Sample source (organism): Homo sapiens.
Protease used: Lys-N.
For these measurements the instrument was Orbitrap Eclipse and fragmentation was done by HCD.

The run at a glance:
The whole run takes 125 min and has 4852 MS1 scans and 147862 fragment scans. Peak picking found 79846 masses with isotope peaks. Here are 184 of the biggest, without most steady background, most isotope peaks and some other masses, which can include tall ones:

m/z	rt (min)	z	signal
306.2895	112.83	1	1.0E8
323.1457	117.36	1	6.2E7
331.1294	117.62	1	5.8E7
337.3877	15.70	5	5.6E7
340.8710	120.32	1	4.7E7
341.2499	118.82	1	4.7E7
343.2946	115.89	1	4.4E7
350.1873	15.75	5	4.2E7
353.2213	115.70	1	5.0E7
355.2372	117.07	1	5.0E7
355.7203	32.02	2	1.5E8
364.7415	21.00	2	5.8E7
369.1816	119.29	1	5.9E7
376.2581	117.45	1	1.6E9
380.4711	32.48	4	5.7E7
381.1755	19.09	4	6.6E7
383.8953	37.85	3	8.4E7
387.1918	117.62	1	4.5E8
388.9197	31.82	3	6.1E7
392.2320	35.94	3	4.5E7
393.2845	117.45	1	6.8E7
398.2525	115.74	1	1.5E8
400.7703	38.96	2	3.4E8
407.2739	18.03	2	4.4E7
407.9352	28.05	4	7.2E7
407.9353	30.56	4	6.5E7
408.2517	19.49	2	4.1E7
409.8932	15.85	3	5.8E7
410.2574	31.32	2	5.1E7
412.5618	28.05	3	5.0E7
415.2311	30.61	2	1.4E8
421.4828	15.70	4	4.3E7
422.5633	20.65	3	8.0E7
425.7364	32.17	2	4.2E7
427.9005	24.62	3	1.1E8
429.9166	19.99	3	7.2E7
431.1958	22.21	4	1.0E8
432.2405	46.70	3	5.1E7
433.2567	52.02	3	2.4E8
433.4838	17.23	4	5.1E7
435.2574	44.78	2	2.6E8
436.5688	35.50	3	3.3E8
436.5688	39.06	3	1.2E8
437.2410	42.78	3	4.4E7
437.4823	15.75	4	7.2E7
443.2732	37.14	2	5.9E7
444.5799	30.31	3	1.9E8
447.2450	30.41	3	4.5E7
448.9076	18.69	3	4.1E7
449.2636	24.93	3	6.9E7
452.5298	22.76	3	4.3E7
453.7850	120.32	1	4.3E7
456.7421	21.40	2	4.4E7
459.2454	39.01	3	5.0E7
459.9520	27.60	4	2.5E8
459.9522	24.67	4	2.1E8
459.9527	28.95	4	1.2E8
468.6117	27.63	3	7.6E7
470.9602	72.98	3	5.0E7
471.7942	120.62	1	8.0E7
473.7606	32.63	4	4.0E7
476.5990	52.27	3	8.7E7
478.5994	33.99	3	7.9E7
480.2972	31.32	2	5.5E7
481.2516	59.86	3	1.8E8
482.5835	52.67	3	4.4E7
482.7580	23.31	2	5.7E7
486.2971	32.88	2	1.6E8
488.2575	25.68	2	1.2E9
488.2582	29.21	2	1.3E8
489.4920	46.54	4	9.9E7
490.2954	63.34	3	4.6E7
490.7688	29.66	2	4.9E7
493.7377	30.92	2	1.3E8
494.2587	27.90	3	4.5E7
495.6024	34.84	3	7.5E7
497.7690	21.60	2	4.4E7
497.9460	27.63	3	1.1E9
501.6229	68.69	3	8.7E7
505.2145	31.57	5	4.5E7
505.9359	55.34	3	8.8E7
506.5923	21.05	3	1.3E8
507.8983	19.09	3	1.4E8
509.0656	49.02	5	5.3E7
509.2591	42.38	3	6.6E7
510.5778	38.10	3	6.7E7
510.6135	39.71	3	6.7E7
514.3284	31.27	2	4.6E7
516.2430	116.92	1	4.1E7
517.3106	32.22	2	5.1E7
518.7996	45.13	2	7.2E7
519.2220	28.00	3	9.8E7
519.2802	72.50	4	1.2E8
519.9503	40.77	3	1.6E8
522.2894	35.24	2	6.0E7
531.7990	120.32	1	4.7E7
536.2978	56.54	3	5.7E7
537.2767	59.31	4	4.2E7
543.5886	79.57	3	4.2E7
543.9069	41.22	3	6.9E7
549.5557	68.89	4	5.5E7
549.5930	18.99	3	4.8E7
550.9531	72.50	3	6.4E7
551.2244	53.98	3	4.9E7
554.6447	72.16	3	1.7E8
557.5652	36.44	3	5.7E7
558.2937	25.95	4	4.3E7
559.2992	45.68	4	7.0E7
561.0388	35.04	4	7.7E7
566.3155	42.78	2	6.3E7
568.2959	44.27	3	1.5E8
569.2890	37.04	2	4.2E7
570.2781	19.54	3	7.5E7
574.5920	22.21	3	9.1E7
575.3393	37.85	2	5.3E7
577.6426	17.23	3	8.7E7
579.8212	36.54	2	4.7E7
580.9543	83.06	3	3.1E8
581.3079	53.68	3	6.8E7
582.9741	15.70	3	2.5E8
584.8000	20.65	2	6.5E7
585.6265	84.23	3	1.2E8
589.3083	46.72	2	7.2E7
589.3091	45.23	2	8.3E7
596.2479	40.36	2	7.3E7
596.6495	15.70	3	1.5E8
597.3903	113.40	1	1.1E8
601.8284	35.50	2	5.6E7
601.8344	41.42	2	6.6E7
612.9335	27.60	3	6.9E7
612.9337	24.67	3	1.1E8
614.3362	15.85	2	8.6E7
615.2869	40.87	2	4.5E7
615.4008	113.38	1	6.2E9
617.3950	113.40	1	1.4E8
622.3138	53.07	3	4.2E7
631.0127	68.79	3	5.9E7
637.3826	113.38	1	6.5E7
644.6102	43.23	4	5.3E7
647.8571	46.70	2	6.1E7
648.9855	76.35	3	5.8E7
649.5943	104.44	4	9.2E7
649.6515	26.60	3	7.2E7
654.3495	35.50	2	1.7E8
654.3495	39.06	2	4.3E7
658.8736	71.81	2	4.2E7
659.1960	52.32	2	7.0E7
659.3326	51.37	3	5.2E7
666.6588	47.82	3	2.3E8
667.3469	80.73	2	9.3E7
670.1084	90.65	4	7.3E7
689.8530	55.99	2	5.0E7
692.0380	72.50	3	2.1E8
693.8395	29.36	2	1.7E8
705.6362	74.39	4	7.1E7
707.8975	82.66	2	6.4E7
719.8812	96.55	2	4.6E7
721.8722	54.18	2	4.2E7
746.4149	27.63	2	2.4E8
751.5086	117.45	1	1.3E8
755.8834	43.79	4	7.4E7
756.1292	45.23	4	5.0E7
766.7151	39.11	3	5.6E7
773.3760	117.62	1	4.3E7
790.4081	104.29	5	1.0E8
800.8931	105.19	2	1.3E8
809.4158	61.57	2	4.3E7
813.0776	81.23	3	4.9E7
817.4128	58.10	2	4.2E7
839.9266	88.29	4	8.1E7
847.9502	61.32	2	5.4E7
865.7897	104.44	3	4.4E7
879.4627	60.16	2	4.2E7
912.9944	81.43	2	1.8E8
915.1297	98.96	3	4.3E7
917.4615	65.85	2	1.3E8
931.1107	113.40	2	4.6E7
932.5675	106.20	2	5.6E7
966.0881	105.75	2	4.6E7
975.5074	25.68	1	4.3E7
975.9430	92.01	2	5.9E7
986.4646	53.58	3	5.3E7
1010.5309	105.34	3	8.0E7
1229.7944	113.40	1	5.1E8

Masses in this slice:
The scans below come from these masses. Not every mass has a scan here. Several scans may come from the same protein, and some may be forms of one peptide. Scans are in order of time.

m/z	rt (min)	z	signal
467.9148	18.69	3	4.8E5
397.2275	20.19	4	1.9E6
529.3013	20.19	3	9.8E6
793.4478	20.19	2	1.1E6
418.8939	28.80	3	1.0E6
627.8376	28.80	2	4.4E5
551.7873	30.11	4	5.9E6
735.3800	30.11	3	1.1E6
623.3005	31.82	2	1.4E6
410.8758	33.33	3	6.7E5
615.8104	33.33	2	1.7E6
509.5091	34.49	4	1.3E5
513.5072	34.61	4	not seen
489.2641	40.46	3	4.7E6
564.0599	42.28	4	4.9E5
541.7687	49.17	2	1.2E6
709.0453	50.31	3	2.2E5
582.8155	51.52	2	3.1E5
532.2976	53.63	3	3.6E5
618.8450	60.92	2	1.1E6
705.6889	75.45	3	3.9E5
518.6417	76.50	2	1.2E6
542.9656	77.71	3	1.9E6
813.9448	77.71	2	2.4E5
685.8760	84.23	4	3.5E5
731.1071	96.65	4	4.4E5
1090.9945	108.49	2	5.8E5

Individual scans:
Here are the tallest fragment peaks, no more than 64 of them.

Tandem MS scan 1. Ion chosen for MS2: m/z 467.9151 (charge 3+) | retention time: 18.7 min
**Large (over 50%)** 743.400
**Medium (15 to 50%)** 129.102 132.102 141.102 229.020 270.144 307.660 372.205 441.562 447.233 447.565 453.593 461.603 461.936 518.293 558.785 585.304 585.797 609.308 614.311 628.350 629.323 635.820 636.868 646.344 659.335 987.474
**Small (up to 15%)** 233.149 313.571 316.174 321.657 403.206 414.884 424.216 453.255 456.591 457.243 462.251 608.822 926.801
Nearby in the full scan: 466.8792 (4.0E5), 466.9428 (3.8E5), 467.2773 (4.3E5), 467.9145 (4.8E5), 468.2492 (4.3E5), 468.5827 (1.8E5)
Ranked matches:
1. KTK(cam)DEPQRETL - weak
2. (cam)-KTKDEPQRETL - very weak
3. K(cam)TKDEPQRETL - very weak
Source protein: CD9 antigen (CD9, P21926), if the peptide is right
Fragment annotation for the first candidate:
132.102,y1
233.149,y2
518.293,y4
646.344,y5
743.400,y6
372.205,y6++
987.474,y8
659.335,b5
585.304,b9++
635.820,b10++
628.350,y5-H2O
629.323,y5-NH3
321.657,b5-NH3++

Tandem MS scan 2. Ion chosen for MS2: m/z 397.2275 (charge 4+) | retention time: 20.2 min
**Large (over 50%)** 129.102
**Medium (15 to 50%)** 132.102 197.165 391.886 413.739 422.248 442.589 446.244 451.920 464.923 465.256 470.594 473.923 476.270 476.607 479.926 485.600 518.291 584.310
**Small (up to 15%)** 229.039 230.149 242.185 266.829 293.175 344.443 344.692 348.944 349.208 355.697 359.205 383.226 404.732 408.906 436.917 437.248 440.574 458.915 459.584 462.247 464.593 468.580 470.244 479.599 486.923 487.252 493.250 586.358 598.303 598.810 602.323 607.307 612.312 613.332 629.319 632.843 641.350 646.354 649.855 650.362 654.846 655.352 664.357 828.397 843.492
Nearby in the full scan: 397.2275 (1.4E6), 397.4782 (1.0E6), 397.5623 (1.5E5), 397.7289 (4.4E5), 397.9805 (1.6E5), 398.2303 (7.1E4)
Ranked matches:
1. KLKTKDEPQRETL - very strong
Source protein: CD9 antigen (CD9, P21926)
Fragment annotation:
132.102,y1
518.291,y4
646.354,y5
242.185,b2
843.492,b7
422.248,b7++
408.906,b10+++
451.920,b11+++
485.600,b12+++
629.319,y5-NH3
413.739,b7-NH3++
612.312,internal-PQRET

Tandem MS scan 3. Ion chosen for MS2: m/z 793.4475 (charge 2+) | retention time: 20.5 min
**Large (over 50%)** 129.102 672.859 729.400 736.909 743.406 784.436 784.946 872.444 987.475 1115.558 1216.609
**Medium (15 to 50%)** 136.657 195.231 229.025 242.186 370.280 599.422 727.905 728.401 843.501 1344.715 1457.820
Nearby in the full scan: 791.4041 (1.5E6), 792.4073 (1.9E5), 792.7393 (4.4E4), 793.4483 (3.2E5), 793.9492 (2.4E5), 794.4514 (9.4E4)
Ranked matches:
1. KLKTKDEPQRETL - very strong
Source protein: CD9 antigen (CD9, P21926)
Fragment annotation:
743.406,y6
872.444,y7
987.475,y8
1115.558,y9
1216.609,y10
1344.715,y11
672.859,y11++
1457.820,y12
729.400,y12++
242.186,b2
370.280,b3
599.422,b5
843.501,b7
727.905,b12++
784.436,parent-H2O++
784.946,parent-NH3++
728.401,b12++ 13C

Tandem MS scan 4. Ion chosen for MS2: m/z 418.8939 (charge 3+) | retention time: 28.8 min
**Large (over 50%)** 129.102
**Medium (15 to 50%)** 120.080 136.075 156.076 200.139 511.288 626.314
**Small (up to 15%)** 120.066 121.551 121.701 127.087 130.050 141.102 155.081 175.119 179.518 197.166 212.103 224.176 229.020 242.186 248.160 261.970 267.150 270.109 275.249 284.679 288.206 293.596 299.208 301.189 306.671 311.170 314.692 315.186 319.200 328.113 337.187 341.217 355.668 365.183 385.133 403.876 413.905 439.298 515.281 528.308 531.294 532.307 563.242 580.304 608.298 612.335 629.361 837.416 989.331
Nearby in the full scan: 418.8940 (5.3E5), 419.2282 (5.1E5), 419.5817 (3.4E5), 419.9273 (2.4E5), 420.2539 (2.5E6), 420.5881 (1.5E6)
Ranked matches:
1. KLGPDDPNVAKT - very strong
Source protein: Kinesin light chain 1 (KLC1, Q07866)
Fragment annotation:
120.066,y1
248.160,y2
319.200,y3
532.307,y5
629.361,y6
315.186,y6++
242.186,b2
299.208,b3
511.288,b5
626.314,b6
837.416,b8
301.189,y3-H2O
515.281,y5-NH3
612.335,y6-NH3
306.671,y6-NH3++
224.176,b2-H2O
141.102,b3-H2O++
608.298,b6-H2O
270.109,internal-GPD
311.170,internal-PNV
328.113,internal-PDD
385.133,internal-GPDD

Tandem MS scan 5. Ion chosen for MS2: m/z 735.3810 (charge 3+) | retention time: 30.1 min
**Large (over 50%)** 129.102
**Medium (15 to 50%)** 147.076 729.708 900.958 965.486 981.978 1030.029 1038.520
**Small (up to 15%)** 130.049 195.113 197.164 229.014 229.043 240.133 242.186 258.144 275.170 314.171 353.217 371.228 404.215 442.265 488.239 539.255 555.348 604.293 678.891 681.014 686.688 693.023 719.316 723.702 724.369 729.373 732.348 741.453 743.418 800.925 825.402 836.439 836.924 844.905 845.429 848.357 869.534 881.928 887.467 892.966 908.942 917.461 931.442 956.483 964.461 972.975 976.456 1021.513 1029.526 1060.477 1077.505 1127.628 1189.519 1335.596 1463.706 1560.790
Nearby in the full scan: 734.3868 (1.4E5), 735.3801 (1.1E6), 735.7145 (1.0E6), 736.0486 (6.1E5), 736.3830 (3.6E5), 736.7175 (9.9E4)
Ranked matches:
1. KLEALSVKEETKEDAEEKQ - strong
Fragment annotation:
147.076,y1
275.170,y2
404.215,y3
604.293,y5
719.316,y6
848.357,y7
976.456,y8
1077.505,y9
539.255,y9++
1335.596,y11
1463.706,y12
732.348,y12++
825.402,y14++
881.928,y15++
917.461,y16++
981.978,y17++
1038.520,y18++
242.186,b2
371.228,b3
442.265,b4
555.348,b5
741.453,b7
869.534,b8
1127.628,b10
678.891,b12++
743.418,b13++
800.925,b14++
836.439,b15++
900.958,b16++
965.486,b17++
1029.526,b18++
130.049,y1-NH3
258.144,y2-NH3
1060.477,y9-NH3
1189.519,y10-NH3
908.942,y16-NH3++
972.975,y17-H2O++
353.217,b3-H2O
956.483,b17-H2O++
729.373,parent-H2O+++
729.708,parent-NH3+++
314.171,internal-LEA
1030.029,b18++ 13C

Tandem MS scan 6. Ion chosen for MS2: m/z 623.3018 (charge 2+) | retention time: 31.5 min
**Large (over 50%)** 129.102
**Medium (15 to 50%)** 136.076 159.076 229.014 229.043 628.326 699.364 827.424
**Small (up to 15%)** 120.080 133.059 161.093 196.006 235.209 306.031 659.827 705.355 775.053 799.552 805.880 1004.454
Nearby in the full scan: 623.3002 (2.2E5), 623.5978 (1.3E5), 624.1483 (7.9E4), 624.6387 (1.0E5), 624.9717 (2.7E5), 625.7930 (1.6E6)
Ranked matches:
1. KEADLAAQEEAA - moderate
2. KLGAEEAAGAVDD - very weak
Source protein: Large ribosomal subunit protein uL11m (MRPL11, Q9Y3B7), if the peptide is right
Fragment annotation for the first candidate:
161.093,y2
628.326,b6
699.364,b7
827.424,b8

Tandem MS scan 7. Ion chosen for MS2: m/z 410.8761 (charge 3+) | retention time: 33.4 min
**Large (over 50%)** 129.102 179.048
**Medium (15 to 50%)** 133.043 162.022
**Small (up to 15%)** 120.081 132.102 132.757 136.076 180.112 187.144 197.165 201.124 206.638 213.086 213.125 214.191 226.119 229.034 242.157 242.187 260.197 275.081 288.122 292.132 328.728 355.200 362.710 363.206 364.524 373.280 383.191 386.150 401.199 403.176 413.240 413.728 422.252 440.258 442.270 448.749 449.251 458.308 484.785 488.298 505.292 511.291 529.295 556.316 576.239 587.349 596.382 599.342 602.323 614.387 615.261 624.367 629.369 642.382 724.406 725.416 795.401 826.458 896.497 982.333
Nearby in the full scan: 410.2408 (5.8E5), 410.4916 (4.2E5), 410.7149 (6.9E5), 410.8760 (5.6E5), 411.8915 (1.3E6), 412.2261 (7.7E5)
Ranked matches:
1. KNC(cam)PDQDLKI - strong
Source protein: Calcium-dependent secretion activator 1 (CADPS, Q9ULU8)
Fragment annotation:
132.102,y1
260.197,y2
373.280,y3
187.144,y3++
403.176,b3
615.261,b5
242.187,y2-H2O
599.342,y5-NH3
226.119,b2-NH3
386.150,b3-NH3
133.043,Imm-C(cam)
Apparently also in the isolation window: KRTAATLATHELRAV/4 at m/z 410.24, with y4 458.308, y5 587.349, b6 629.369, y6 724.406, y8 896.497

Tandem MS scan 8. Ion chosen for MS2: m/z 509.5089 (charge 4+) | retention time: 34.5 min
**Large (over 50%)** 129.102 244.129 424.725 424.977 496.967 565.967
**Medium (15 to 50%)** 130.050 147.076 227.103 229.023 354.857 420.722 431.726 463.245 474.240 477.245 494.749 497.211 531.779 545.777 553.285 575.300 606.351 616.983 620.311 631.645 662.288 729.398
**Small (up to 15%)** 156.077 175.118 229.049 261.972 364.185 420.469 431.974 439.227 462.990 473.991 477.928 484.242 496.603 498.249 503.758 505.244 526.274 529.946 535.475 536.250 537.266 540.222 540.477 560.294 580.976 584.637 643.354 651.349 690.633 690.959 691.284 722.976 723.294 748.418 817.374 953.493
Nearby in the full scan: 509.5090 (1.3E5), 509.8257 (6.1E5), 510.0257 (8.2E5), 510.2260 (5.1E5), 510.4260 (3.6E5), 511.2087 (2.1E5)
Ranked matches:
1. KKDDESNLVEEKSNMIR - very strong
Source protein: Kinesin light chain 1 (KLC1, Q07866)
Fragment annotation:
175.118,y1
620.311,y5
748.418,y6
439.227,y7++
503.758,y8++
553.285,y9++
129.102,b2++
244.129,b4++
817.374,b7
494.749,y8-H2O++
505.244,parent-NH3++++

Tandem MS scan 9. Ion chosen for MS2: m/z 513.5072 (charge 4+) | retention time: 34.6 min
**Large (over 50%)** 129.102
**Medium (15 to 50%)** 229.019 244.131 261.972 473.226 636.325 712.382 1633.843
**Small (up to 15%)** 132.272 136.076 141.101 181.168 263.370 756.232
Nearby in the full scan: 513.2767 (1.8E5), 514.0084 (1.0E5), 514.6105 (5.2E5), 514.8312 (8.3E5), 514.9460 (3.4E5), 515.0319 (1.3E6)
Ranked matches:
1. KKDDESNLVEEKSNM(ox)IR - weak
Source protein: Kinesin light chain 1 (KLC1, Q07866), if the peptide is right
Fragment annotation:
636.325,y5
129.102,b2++
244.131,b4++

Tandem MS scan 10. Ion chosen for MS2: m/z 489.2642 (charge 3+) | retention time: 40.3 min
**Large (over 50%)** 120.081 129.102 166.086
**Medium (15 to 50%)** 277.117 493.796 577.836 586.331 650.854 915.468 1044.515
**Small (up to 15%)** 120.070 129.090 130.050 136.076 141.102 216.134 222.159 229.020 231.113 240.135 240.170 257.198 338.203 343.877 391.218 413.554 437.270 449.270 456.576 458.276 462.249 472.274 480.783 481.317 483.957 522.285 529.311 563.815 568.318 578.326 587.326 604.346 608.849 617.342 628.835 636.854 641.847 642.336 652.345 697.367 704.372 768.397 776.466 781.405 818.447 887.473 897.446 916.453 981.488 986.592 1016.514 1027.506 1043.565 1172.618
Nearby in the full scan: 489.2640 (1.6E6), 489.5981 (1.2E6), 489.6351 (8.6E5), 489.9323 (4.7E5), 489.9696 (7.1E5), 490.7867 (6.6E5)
Ranked matches:
1. KKFAELRSPNEF - very strong
Source protein: Cytosolic non-specific dipeptidase (CNDP2, Q96KP4)
Fragment annotation:
166.086,y1
257.198,b2
129.102,b2++
604.346,b5
437.270,b7++
480.783,b8++
529.311,b9++
586.331,b10++
650.854,b11++
277.117,y2-H2O
1044.515,y9-H2O
240.170,b2-NH3
458.276,b4-NH3
472.274,b8-NH3++
641.847,b11-H2O++
642.336,b11-NH3++
120.081,Imm-F

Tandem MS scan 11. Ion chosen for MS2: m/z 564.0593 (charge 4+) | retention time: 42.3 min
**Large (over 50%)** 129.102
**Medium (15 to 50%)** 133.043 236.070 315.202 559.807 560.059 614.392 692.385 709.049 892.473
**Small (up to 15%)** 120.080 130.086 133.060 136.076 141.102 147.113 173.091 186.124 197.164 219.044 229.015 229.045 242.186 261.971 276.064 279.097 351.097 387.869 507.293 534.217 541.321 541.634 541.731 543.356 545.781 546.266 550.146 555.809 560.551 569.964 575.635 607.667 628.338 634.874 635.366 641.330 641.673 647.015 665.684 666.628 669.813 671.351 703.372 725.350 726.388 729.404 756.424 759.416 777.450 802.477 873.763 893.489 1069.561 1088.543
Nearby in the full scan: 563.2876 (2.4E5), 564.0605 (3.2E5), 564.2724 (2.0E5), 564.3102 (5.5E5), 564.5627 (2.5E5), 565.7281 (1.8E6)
Ranked matches:
1. KIEENQKDAENVGRLITPAK - strong
Source protein: Calcium-dependent secretion activator 1 (CADPS, Q9ULU8)
Fragment annotation:
147.113,y1
315.202,y3
634.874,y12++
692.385,y13++
756.424,y14++
628.338,y17+++
671.351,y18+++
709.049,y19+++
242.186,b2
575.635,b15+++
647.015,b17+++
129.102,y1-H2O
130.086,y1-NH3
725.350,b6-NH3
559.807,parent-NH3++++
560.059,parent-NH3++++ 13C

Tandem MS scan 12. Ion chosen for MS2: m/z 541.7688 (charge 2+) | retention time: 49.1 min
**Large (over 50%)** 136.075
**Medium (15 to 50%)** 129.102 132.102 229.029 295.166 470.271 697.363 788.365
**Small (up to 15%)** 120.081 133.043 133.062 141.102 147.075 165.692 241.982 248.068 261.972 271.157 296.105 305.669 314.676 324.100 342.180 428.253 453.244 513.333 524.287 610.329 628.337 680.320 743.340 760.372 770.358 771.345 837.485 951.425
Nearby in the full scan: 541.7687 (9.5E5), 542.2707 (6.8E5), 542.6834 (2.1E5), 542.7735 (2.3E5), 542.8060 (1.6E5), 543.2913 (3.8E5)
Ranked matches:
1. KNNLASC(cam)YL - very strong
Source protein: Kinesin light chain 1 (KLC1, Q07866) (or a close relative)
Fragment annotation:
132.102,y1
295.166,y2
470.271,b4
271.157,b5++
628.337,b6
314.676,b6++
788.365,b7
951.425,b8
453.244,b4-NH3
524.287,b5-NH3
610.329,b6-H2O
305.669,b6-H2O++
770.358,b7-H2O
771.345,b7-NH3
760.372,a7
248.068,internal-SC(cam)
296.105,internal-C(cam)Y-CO
324.100,internal-C(cam)Y
133.043,Imm-C(cam)
136.075,Imm-Y

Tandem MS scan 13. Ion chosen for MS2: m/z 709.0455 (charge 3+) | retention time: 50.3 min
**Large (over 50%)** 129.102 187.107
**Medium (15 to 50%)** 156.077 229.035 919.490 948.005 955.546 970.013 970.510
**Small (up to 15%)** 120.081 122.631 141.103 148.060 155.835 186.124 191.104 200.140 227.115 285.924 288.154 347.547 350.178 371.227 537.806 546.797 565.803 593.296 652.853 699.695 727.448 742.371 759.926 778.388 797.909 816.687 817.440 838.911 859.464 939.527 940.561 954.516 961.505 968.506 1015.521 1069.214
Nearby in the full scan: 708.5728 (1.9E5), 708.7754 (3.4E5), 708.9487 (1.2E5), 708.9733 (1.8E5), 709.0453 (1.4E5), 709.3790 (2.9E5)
Ranked matches:
1. KIEENQKDAENVGRLITPA - strong
Source protein: Calcium-dependent secretion activator 1 (CADPS, Q9ULU8)
Fragment annotation:
187.107,y2
288.154,y3
727.448,y7
940.561,y9
371.227,b3
742.371,b6
919.490,b16++
970.013,b17++
961.505,b17-NH3++
970.510,b17++ 13C

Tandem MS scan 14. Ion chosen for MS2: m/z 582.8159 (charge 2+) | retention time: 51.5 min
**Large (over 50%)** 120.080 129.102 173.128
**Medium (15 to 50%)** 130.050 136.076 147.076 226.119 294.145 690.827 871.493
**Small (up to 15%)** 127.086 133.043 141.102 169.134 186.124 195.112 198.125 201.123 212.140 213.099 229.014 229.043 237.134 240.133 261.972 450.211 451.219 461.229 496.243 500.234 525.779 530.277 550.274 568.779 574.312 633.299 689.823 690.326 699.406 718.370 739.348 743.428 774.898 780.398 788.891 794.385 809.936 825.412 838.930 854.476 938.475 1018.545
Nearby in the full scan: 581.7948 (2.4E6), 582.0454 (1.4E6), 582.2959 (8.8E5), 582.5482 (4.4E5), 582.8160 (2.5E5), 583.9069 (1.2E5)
Ranked matches:
1. KLLEASTQFQ - strong
Source protein: Solute carrier family 12 member 2 (SLC12A2, P55011)
Fragment annotation:
147.076,y1
294.145,y2
743.428,b7
871.493,b8
1018.545,b9
130.050,y1-NH3
574.312,parent-NH3++
120.080,Imm-F

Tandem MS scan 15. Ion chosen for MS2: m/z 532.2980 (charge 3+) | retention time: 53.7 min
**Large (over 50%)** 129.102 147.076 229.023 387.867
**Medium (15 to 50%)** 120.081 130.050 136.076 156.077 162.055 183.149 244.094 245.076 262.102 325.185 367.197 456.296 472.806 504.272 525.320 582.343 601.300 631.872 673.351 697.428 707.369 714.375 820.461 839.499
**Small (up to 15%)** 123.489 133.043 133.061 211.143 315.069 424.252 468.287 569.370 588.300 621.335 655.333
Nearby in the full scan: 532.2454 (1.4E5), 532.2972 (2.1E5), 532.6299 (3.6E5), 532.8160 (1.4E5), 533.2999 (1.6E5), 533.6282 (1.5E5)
Ranked matches:
1. KESKGPIVPLNVADQ - strong
Source protein: Solute carrier family 12 member 2 (SLC12A2, P55011)
Fragment annotation:
147.076,y1
262.102,y2
839.499,b8
525.320,b10++
582.343,b11++
631.872,b12++
130.050,y1-NH3
244.094,y2-H2O
245.076,y2-NH3
325.185,internal-PLN
424.252,internal-VPLN

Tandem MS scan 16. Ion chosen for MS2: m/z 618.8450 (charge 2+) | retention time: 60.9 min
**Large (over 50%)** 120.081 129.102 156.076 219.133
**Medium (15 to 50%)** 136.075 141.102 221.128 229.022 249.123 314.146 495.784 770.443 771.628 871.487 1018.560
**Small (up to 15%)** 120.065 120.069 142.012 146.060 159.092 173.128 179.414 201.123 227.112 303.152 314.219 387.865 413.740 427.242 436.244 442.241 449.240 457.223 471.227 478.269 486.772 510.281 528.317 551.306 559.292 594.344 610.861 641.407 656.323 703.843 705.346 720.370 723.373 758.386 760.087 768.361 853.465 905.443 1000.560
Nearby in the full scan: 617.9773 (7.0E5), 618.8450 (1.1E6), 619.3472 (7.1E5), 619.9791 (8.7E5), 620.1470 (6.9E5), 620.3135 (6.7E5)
Ranked matches:
1. KK(cam)DVLETFTV - weak
2. KKD(cam)VLETFTV - very weak
Source protein: CD9 antigen (CD9, P21926), if the peptide is right
Fragment annotation for the first candidate:
219.133,y2
314.219,b2
528.317,b4
641.407,b5
770.443,b6
871.487,b7
436.244,b7++
1018.560,b8
201.123,y2-H2O
449.240,y4-H2O
853.465,b7-H2O
427.242,b7-H2O++
1000.560,b8-H2O
551.306,b9-H2O++
120.081,Imm-F

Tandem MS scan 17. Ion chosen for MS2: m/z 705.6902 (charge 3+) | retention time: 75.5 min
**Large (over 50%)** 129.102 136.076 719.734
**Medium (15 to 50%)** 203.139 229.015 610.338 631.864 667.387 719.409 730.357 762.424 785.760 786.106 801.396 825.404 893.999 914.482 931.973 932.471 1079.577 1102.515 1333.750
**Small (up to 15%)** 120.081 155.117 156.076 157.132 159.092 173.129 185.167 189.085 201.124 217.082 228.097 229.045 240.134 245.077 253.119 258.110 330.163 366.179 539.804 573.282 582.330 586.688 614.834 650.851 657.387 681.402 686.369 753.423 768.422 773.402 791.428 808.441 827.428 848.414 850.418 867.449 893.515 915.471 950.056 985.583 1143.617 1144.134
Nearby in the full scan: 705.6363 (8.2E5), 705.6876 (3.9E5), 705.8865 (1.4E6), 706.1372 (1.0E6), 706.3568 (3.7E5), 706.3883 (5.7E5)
Ranked matches:
1. KC(cam)LEQAALVNYSRLSEYA - strong
Source protein: Calcium-dependent secretion activator 1 (CADPS, Q9ULU8)
Fragment annotation:
253.119,y2
825.404,y7
1102.515,y9
330.163,b5++
730.357,b6
801.396,b7
914.482,b8
867.449,b15++
931.973,b16++
848.414,y15-H2O++
773.402,a7
136.076,Imm-Y
932.471,b16++ 13C

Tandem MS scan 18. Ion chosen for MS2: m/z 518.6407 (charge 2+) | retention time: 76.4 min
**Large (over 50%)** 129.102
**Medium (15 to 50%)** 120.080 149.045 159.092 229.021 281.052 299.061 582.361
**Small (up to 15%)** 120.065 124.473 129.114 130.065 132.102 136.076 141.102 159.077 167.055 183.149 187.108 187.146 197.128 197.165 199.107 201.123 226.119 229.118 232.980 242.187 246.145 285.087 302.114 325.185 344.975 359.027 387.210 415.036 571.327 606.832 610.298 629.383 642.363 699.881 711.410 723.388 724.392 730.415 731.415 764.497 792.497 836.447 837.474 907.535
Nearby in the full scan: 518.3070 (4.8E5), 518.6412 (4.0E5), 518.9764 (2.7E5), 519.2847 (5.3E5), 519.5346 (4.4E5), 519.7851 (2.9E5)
Ranked matches: not identified

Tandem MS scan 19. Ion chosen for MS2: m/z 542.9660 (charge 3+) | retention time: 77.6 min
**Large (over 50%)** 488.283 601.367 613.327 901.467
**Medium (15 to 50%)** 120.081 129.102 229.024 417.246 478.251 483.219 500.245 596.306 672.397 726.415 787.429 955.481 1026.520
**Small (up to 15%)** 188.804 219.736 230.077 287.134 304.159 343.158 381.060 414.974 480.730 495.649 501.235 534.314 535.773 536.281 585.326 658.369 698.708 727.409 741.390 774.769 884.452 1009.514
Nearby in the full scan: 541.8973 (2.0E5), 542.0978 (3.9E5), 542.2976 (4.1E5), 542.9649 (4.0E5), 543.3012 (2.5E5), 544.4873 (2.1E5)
Ranked matches:
1. KDAANLLNDALAIRE - very strong
Source protein: Kinesin light chain 1 (KLC1, Q07866)
Fragment annotation:
304.159,y2
417.246,y3
488.283,y4
601.367,y5
672.397,y6
787.429,y7
901.467,y8
500.245,b5
613.327,b6
726.415,b7
955.481,b9
478.251,b9++
1026.520,b10
287.134,y2-NH3
884.452,y8-NH3
741.390,y14-NH3++
483.219,b5-NH3
596.306,b6-NH3
230.077,internal-ND
343.158,internal-LND

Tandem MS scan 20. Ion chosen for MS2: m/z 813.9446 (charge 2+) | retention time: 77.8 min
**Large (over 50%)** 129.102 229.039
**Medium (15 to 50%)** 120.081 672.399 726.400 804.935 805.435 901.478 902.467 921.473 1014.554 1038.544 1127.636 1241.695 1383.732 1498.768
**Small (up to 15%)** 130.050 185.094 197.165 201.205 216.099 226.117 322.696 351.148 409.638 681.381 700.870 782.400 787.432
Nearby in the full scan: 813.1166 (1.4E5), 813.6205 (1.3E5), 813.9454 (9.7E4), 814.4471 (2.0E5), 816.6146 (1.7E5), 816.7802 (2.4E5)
Same neutral mass as scan 19, in a different charge state and at about the same time. Shared peaks include that scan's b7, y6, y7 and y8.
Ranked matches:
1. KDAANLLNDALAIRE - very strong
Source protein: Kinesin light chain 1 (KLC1, Q07866)
Fragment annotation:
672.399,y6
787.432,y7
901.478,y8
1014.554,y9
1127.636,y10
1241.695,y11
1383.732,y13
1498.768,y14
726.400,b7
130.050,y1-H2O
226.117,b2-H2O
804.935,parent-H2O++
805.435,parent-NH3++

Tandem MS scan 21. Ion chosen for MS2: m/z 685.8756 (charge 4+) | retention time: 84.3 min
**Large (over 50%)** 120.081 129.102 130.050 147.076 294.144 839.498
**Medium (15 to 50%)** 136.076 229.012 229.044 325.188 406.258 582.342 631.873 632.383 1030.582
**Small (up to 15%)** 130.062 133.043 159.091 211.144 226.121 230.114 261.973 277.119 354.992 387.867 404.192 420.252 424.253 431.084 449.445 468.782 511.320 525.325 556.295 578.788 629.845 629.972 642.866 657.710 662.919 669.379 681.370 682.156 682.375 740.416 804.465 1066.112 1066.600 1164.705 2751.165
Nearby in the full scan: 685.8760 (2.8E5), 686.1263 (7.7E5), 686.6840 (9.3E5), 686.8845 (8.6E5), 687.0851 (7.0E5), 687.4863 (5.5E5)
Compared with scan 15, the neutral mass is about 1145.60 Da heavier. Shared peaks include scan 15's b8, b10++, b11++, b12++ and y1.
Ranked matches:
1. KESKGPIVPLNVADQKLLEASTQFQ - strong
Source protein: Solute carrier family 12 member 2 (SLC12A2, P55011)
Fragment annotation:
147.076,y1
294.144,y2
740.416,b7
839.498,b8
420.252,b8++
468.782,b9++
525.325,b10++
582.342,b11++
631.873,b12++
1030.582,b19++
1066.112,b20++
130.050,y1-NH3
277.119,y2-NH3
404.192,y3-H2O
681.370,parent-H2O++++
211.144,internal-PI
230.114,internal-TQ
325.188,internal-PLN
424.253,internal-VPLN
120.081,Imm-F

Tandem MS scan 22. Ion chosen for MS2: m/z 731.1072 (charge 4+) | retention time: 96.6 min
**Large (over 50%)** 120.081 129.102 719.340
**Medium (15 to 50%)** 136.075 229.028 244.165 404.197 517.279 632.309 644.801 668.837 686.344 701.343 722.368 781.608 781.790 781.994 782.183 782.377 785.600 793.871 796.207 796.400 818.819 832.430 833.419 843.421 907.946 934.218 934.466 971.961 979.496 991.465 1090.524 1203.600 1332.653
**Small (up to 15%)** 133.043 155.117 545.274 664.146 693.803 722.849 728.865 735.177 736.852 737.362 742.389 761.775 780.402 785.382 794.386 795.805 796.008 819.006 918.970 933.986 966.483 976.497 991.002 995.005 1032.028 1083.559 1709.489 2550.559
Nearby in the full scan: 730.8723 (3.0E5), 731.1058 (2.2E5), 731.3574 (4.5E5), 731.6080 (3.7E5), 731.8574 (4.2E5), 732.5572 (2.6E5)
Ranked matches:
1. KAIHYALNC(cam)C(cam)GLAGGVEQFISDIC(cam)PK - very strong
Source protein: CD9 antigen (CD9, P21926)
Fragment annotation:
244.165,y2
404.197,y3
517.279,y4
632.309,y5
719.340,y6
832.430,y7
979.496,y8
644.801,b11++
701.343,b12++
736.852,b13++
793.871,b15++
843.421,b16++
907.946,b17++
971.961,b18++
129.102,y1-H2O
1090.524,y9-NH3
545.274,y9-H2O++
785.382,b15-NH3++
120.081,Imm-F
133.043,Imm-C(cam)
136.075,Imm-Y

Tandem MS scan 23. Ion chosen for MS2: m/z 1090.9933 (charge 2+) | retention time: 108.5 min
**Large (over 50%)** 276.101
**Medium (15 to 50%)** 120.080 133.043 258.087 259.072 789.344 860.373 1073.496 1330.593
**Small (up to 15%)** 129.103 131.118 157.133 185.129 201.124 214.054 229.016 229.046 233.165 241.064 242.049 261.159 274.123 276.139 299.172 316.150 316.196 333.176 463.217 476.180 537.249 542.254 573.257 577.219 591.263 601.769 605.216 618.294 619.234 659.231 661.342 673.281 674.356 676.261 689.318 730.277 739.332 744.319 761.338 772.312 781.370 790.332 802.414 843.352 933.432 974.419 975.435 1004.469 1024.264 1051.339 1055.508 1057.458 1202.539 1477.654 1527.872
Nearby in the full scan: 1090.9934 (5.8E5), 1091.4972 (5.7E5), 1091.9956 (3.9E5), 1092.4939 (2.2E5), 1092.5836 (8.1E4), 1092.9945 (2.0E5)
Ranked matches:
1. ALNC(cam)C(cam)GLAGGVEQFISDIC(cam)P - very strong
Source protein: CD9 antigen (CD9, P21926)
Fragment annotation:
276.101,y2
185.129,b2
299.172,b3
619.234,b5
676.261,b6
789.344,b7
860.373,b8
974.419,b10
1073.496,b11
1202.539,b12
1330.593,b13
1477.654,b14
659.231,b6-NH3
772.312,b7-NH3
843.352,b8-NH3
157.133,a2
201.124,internal-IS
233.165,internal-FI-CO
261.159,internal-FI
274.123,internal-IC(cam)
316.150,internal-ISD
463.217,internal-FISD
476.180,internal-SDIC(cam)
120.080,Imm-F
133.043,Imm-C(cam)

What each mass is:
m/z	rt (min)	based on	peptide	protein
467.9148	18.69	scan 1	KTK(cam)DEPQRETL (only a guess)	CD9, if the peptide is right
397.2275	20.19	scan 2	KLKTKDEPQRETL	CD9
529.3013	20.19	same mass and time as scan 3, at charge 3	KLKTKDEPQRETL	CD9
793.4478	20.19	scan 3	KLKTKDEPQRETL	CD9
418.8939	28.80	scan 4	KLGPDDPNVAKT	KLC1
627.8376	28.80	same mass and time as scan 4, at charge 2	KLGPDDPNVAKT	KLC1
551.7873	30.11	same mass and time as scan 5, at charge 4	KLEALSVKEETKEDAEEKQ	-
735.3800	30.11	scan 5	KLEALSVKEETKEDAEEKQ	-
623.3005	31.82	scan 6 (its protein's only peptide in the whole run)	KEADLAAQEEAA (uncertain)	MRPL11, if the peptide is right (rests on one peptide)
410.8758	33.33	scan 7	KNC(cam)PDQDLKI	CADPS
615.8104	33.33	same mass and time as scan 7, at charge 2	KNC(cam)PDQDLKI	CADPS
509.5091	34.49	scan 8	KKDDESNLVEEKSNMIR	KLC1
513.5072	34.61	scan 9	KKDDESNLVEEKSNM(ox)IR (uncertain)	KLC1, if the peptide is right
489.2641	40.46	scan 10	KKFAELRSPNEF	CNDP2
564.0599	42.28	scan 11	KIEENQKDAENVGRLITPAK	CADPS
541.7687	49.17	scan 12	KNNLASC(cam)YL	KLC1 (or a close relative)
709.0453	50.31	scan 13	KIEENQKDAENVGRLITPA	CADPS
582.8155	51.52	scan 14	KLLEASTQFQ	SLC12A2
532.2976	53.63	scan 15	KESKGPIVPLNVADQ	SLC12A2
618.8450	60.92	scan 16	KK(cam)DVLETFTV (uncertain)	CD9, if the peptide is right
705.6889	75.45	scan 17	KC(cam)LEQAALVNYSRLSEYA	CADPS
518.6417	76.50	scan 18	no label	-
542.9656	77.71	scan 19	KDAANLLNDALAIRE	KLC1
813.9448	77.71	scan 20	KDAANLLNDALAIRE	KLC1
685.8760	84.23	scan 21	KESKGPIVPLNVADQKLLEASTQFQ	SLC12A2
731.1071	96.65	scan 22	KAIHYALNC(cam)C(cam)GLAGGVEQFISDIC(cam)PK	CD9
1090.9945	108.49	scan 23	ALNC(cam)C(cam)GLAGGVEQFISDIC(cam)P	CD9

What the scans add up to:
- Scans 2, 3, 22 and 23: 3 peptides of CD9 antigen (CD9, P21926). These scans cover residues 131-169 of its 228 residues. Scans 1 and 16 may belong here too.
- Scans 4, 8, 12, 19 and 20: 4 peptides of Kinesin light chain 1 (KLC1, Q07866). These scans cover residues 57-73, 272-286 and 372-392 of its 573 residues. 1 of the peptides could also come from a close relative. Scan 9 may belong here too.
- Scans 7, 11, 13 and 17: 4 peptides of Calcium-dependent secretion activator 1 (CADPS, Q9ULU8). These scans cover residues 501-510 and 840-877 of its 1353 residues.
- Scans 14, 15 and 21: 3 peptides of Solute carrier family 12 member 2 (SLC12A2, P55011). These scans cover residues 992-1016 of its 1212 residues.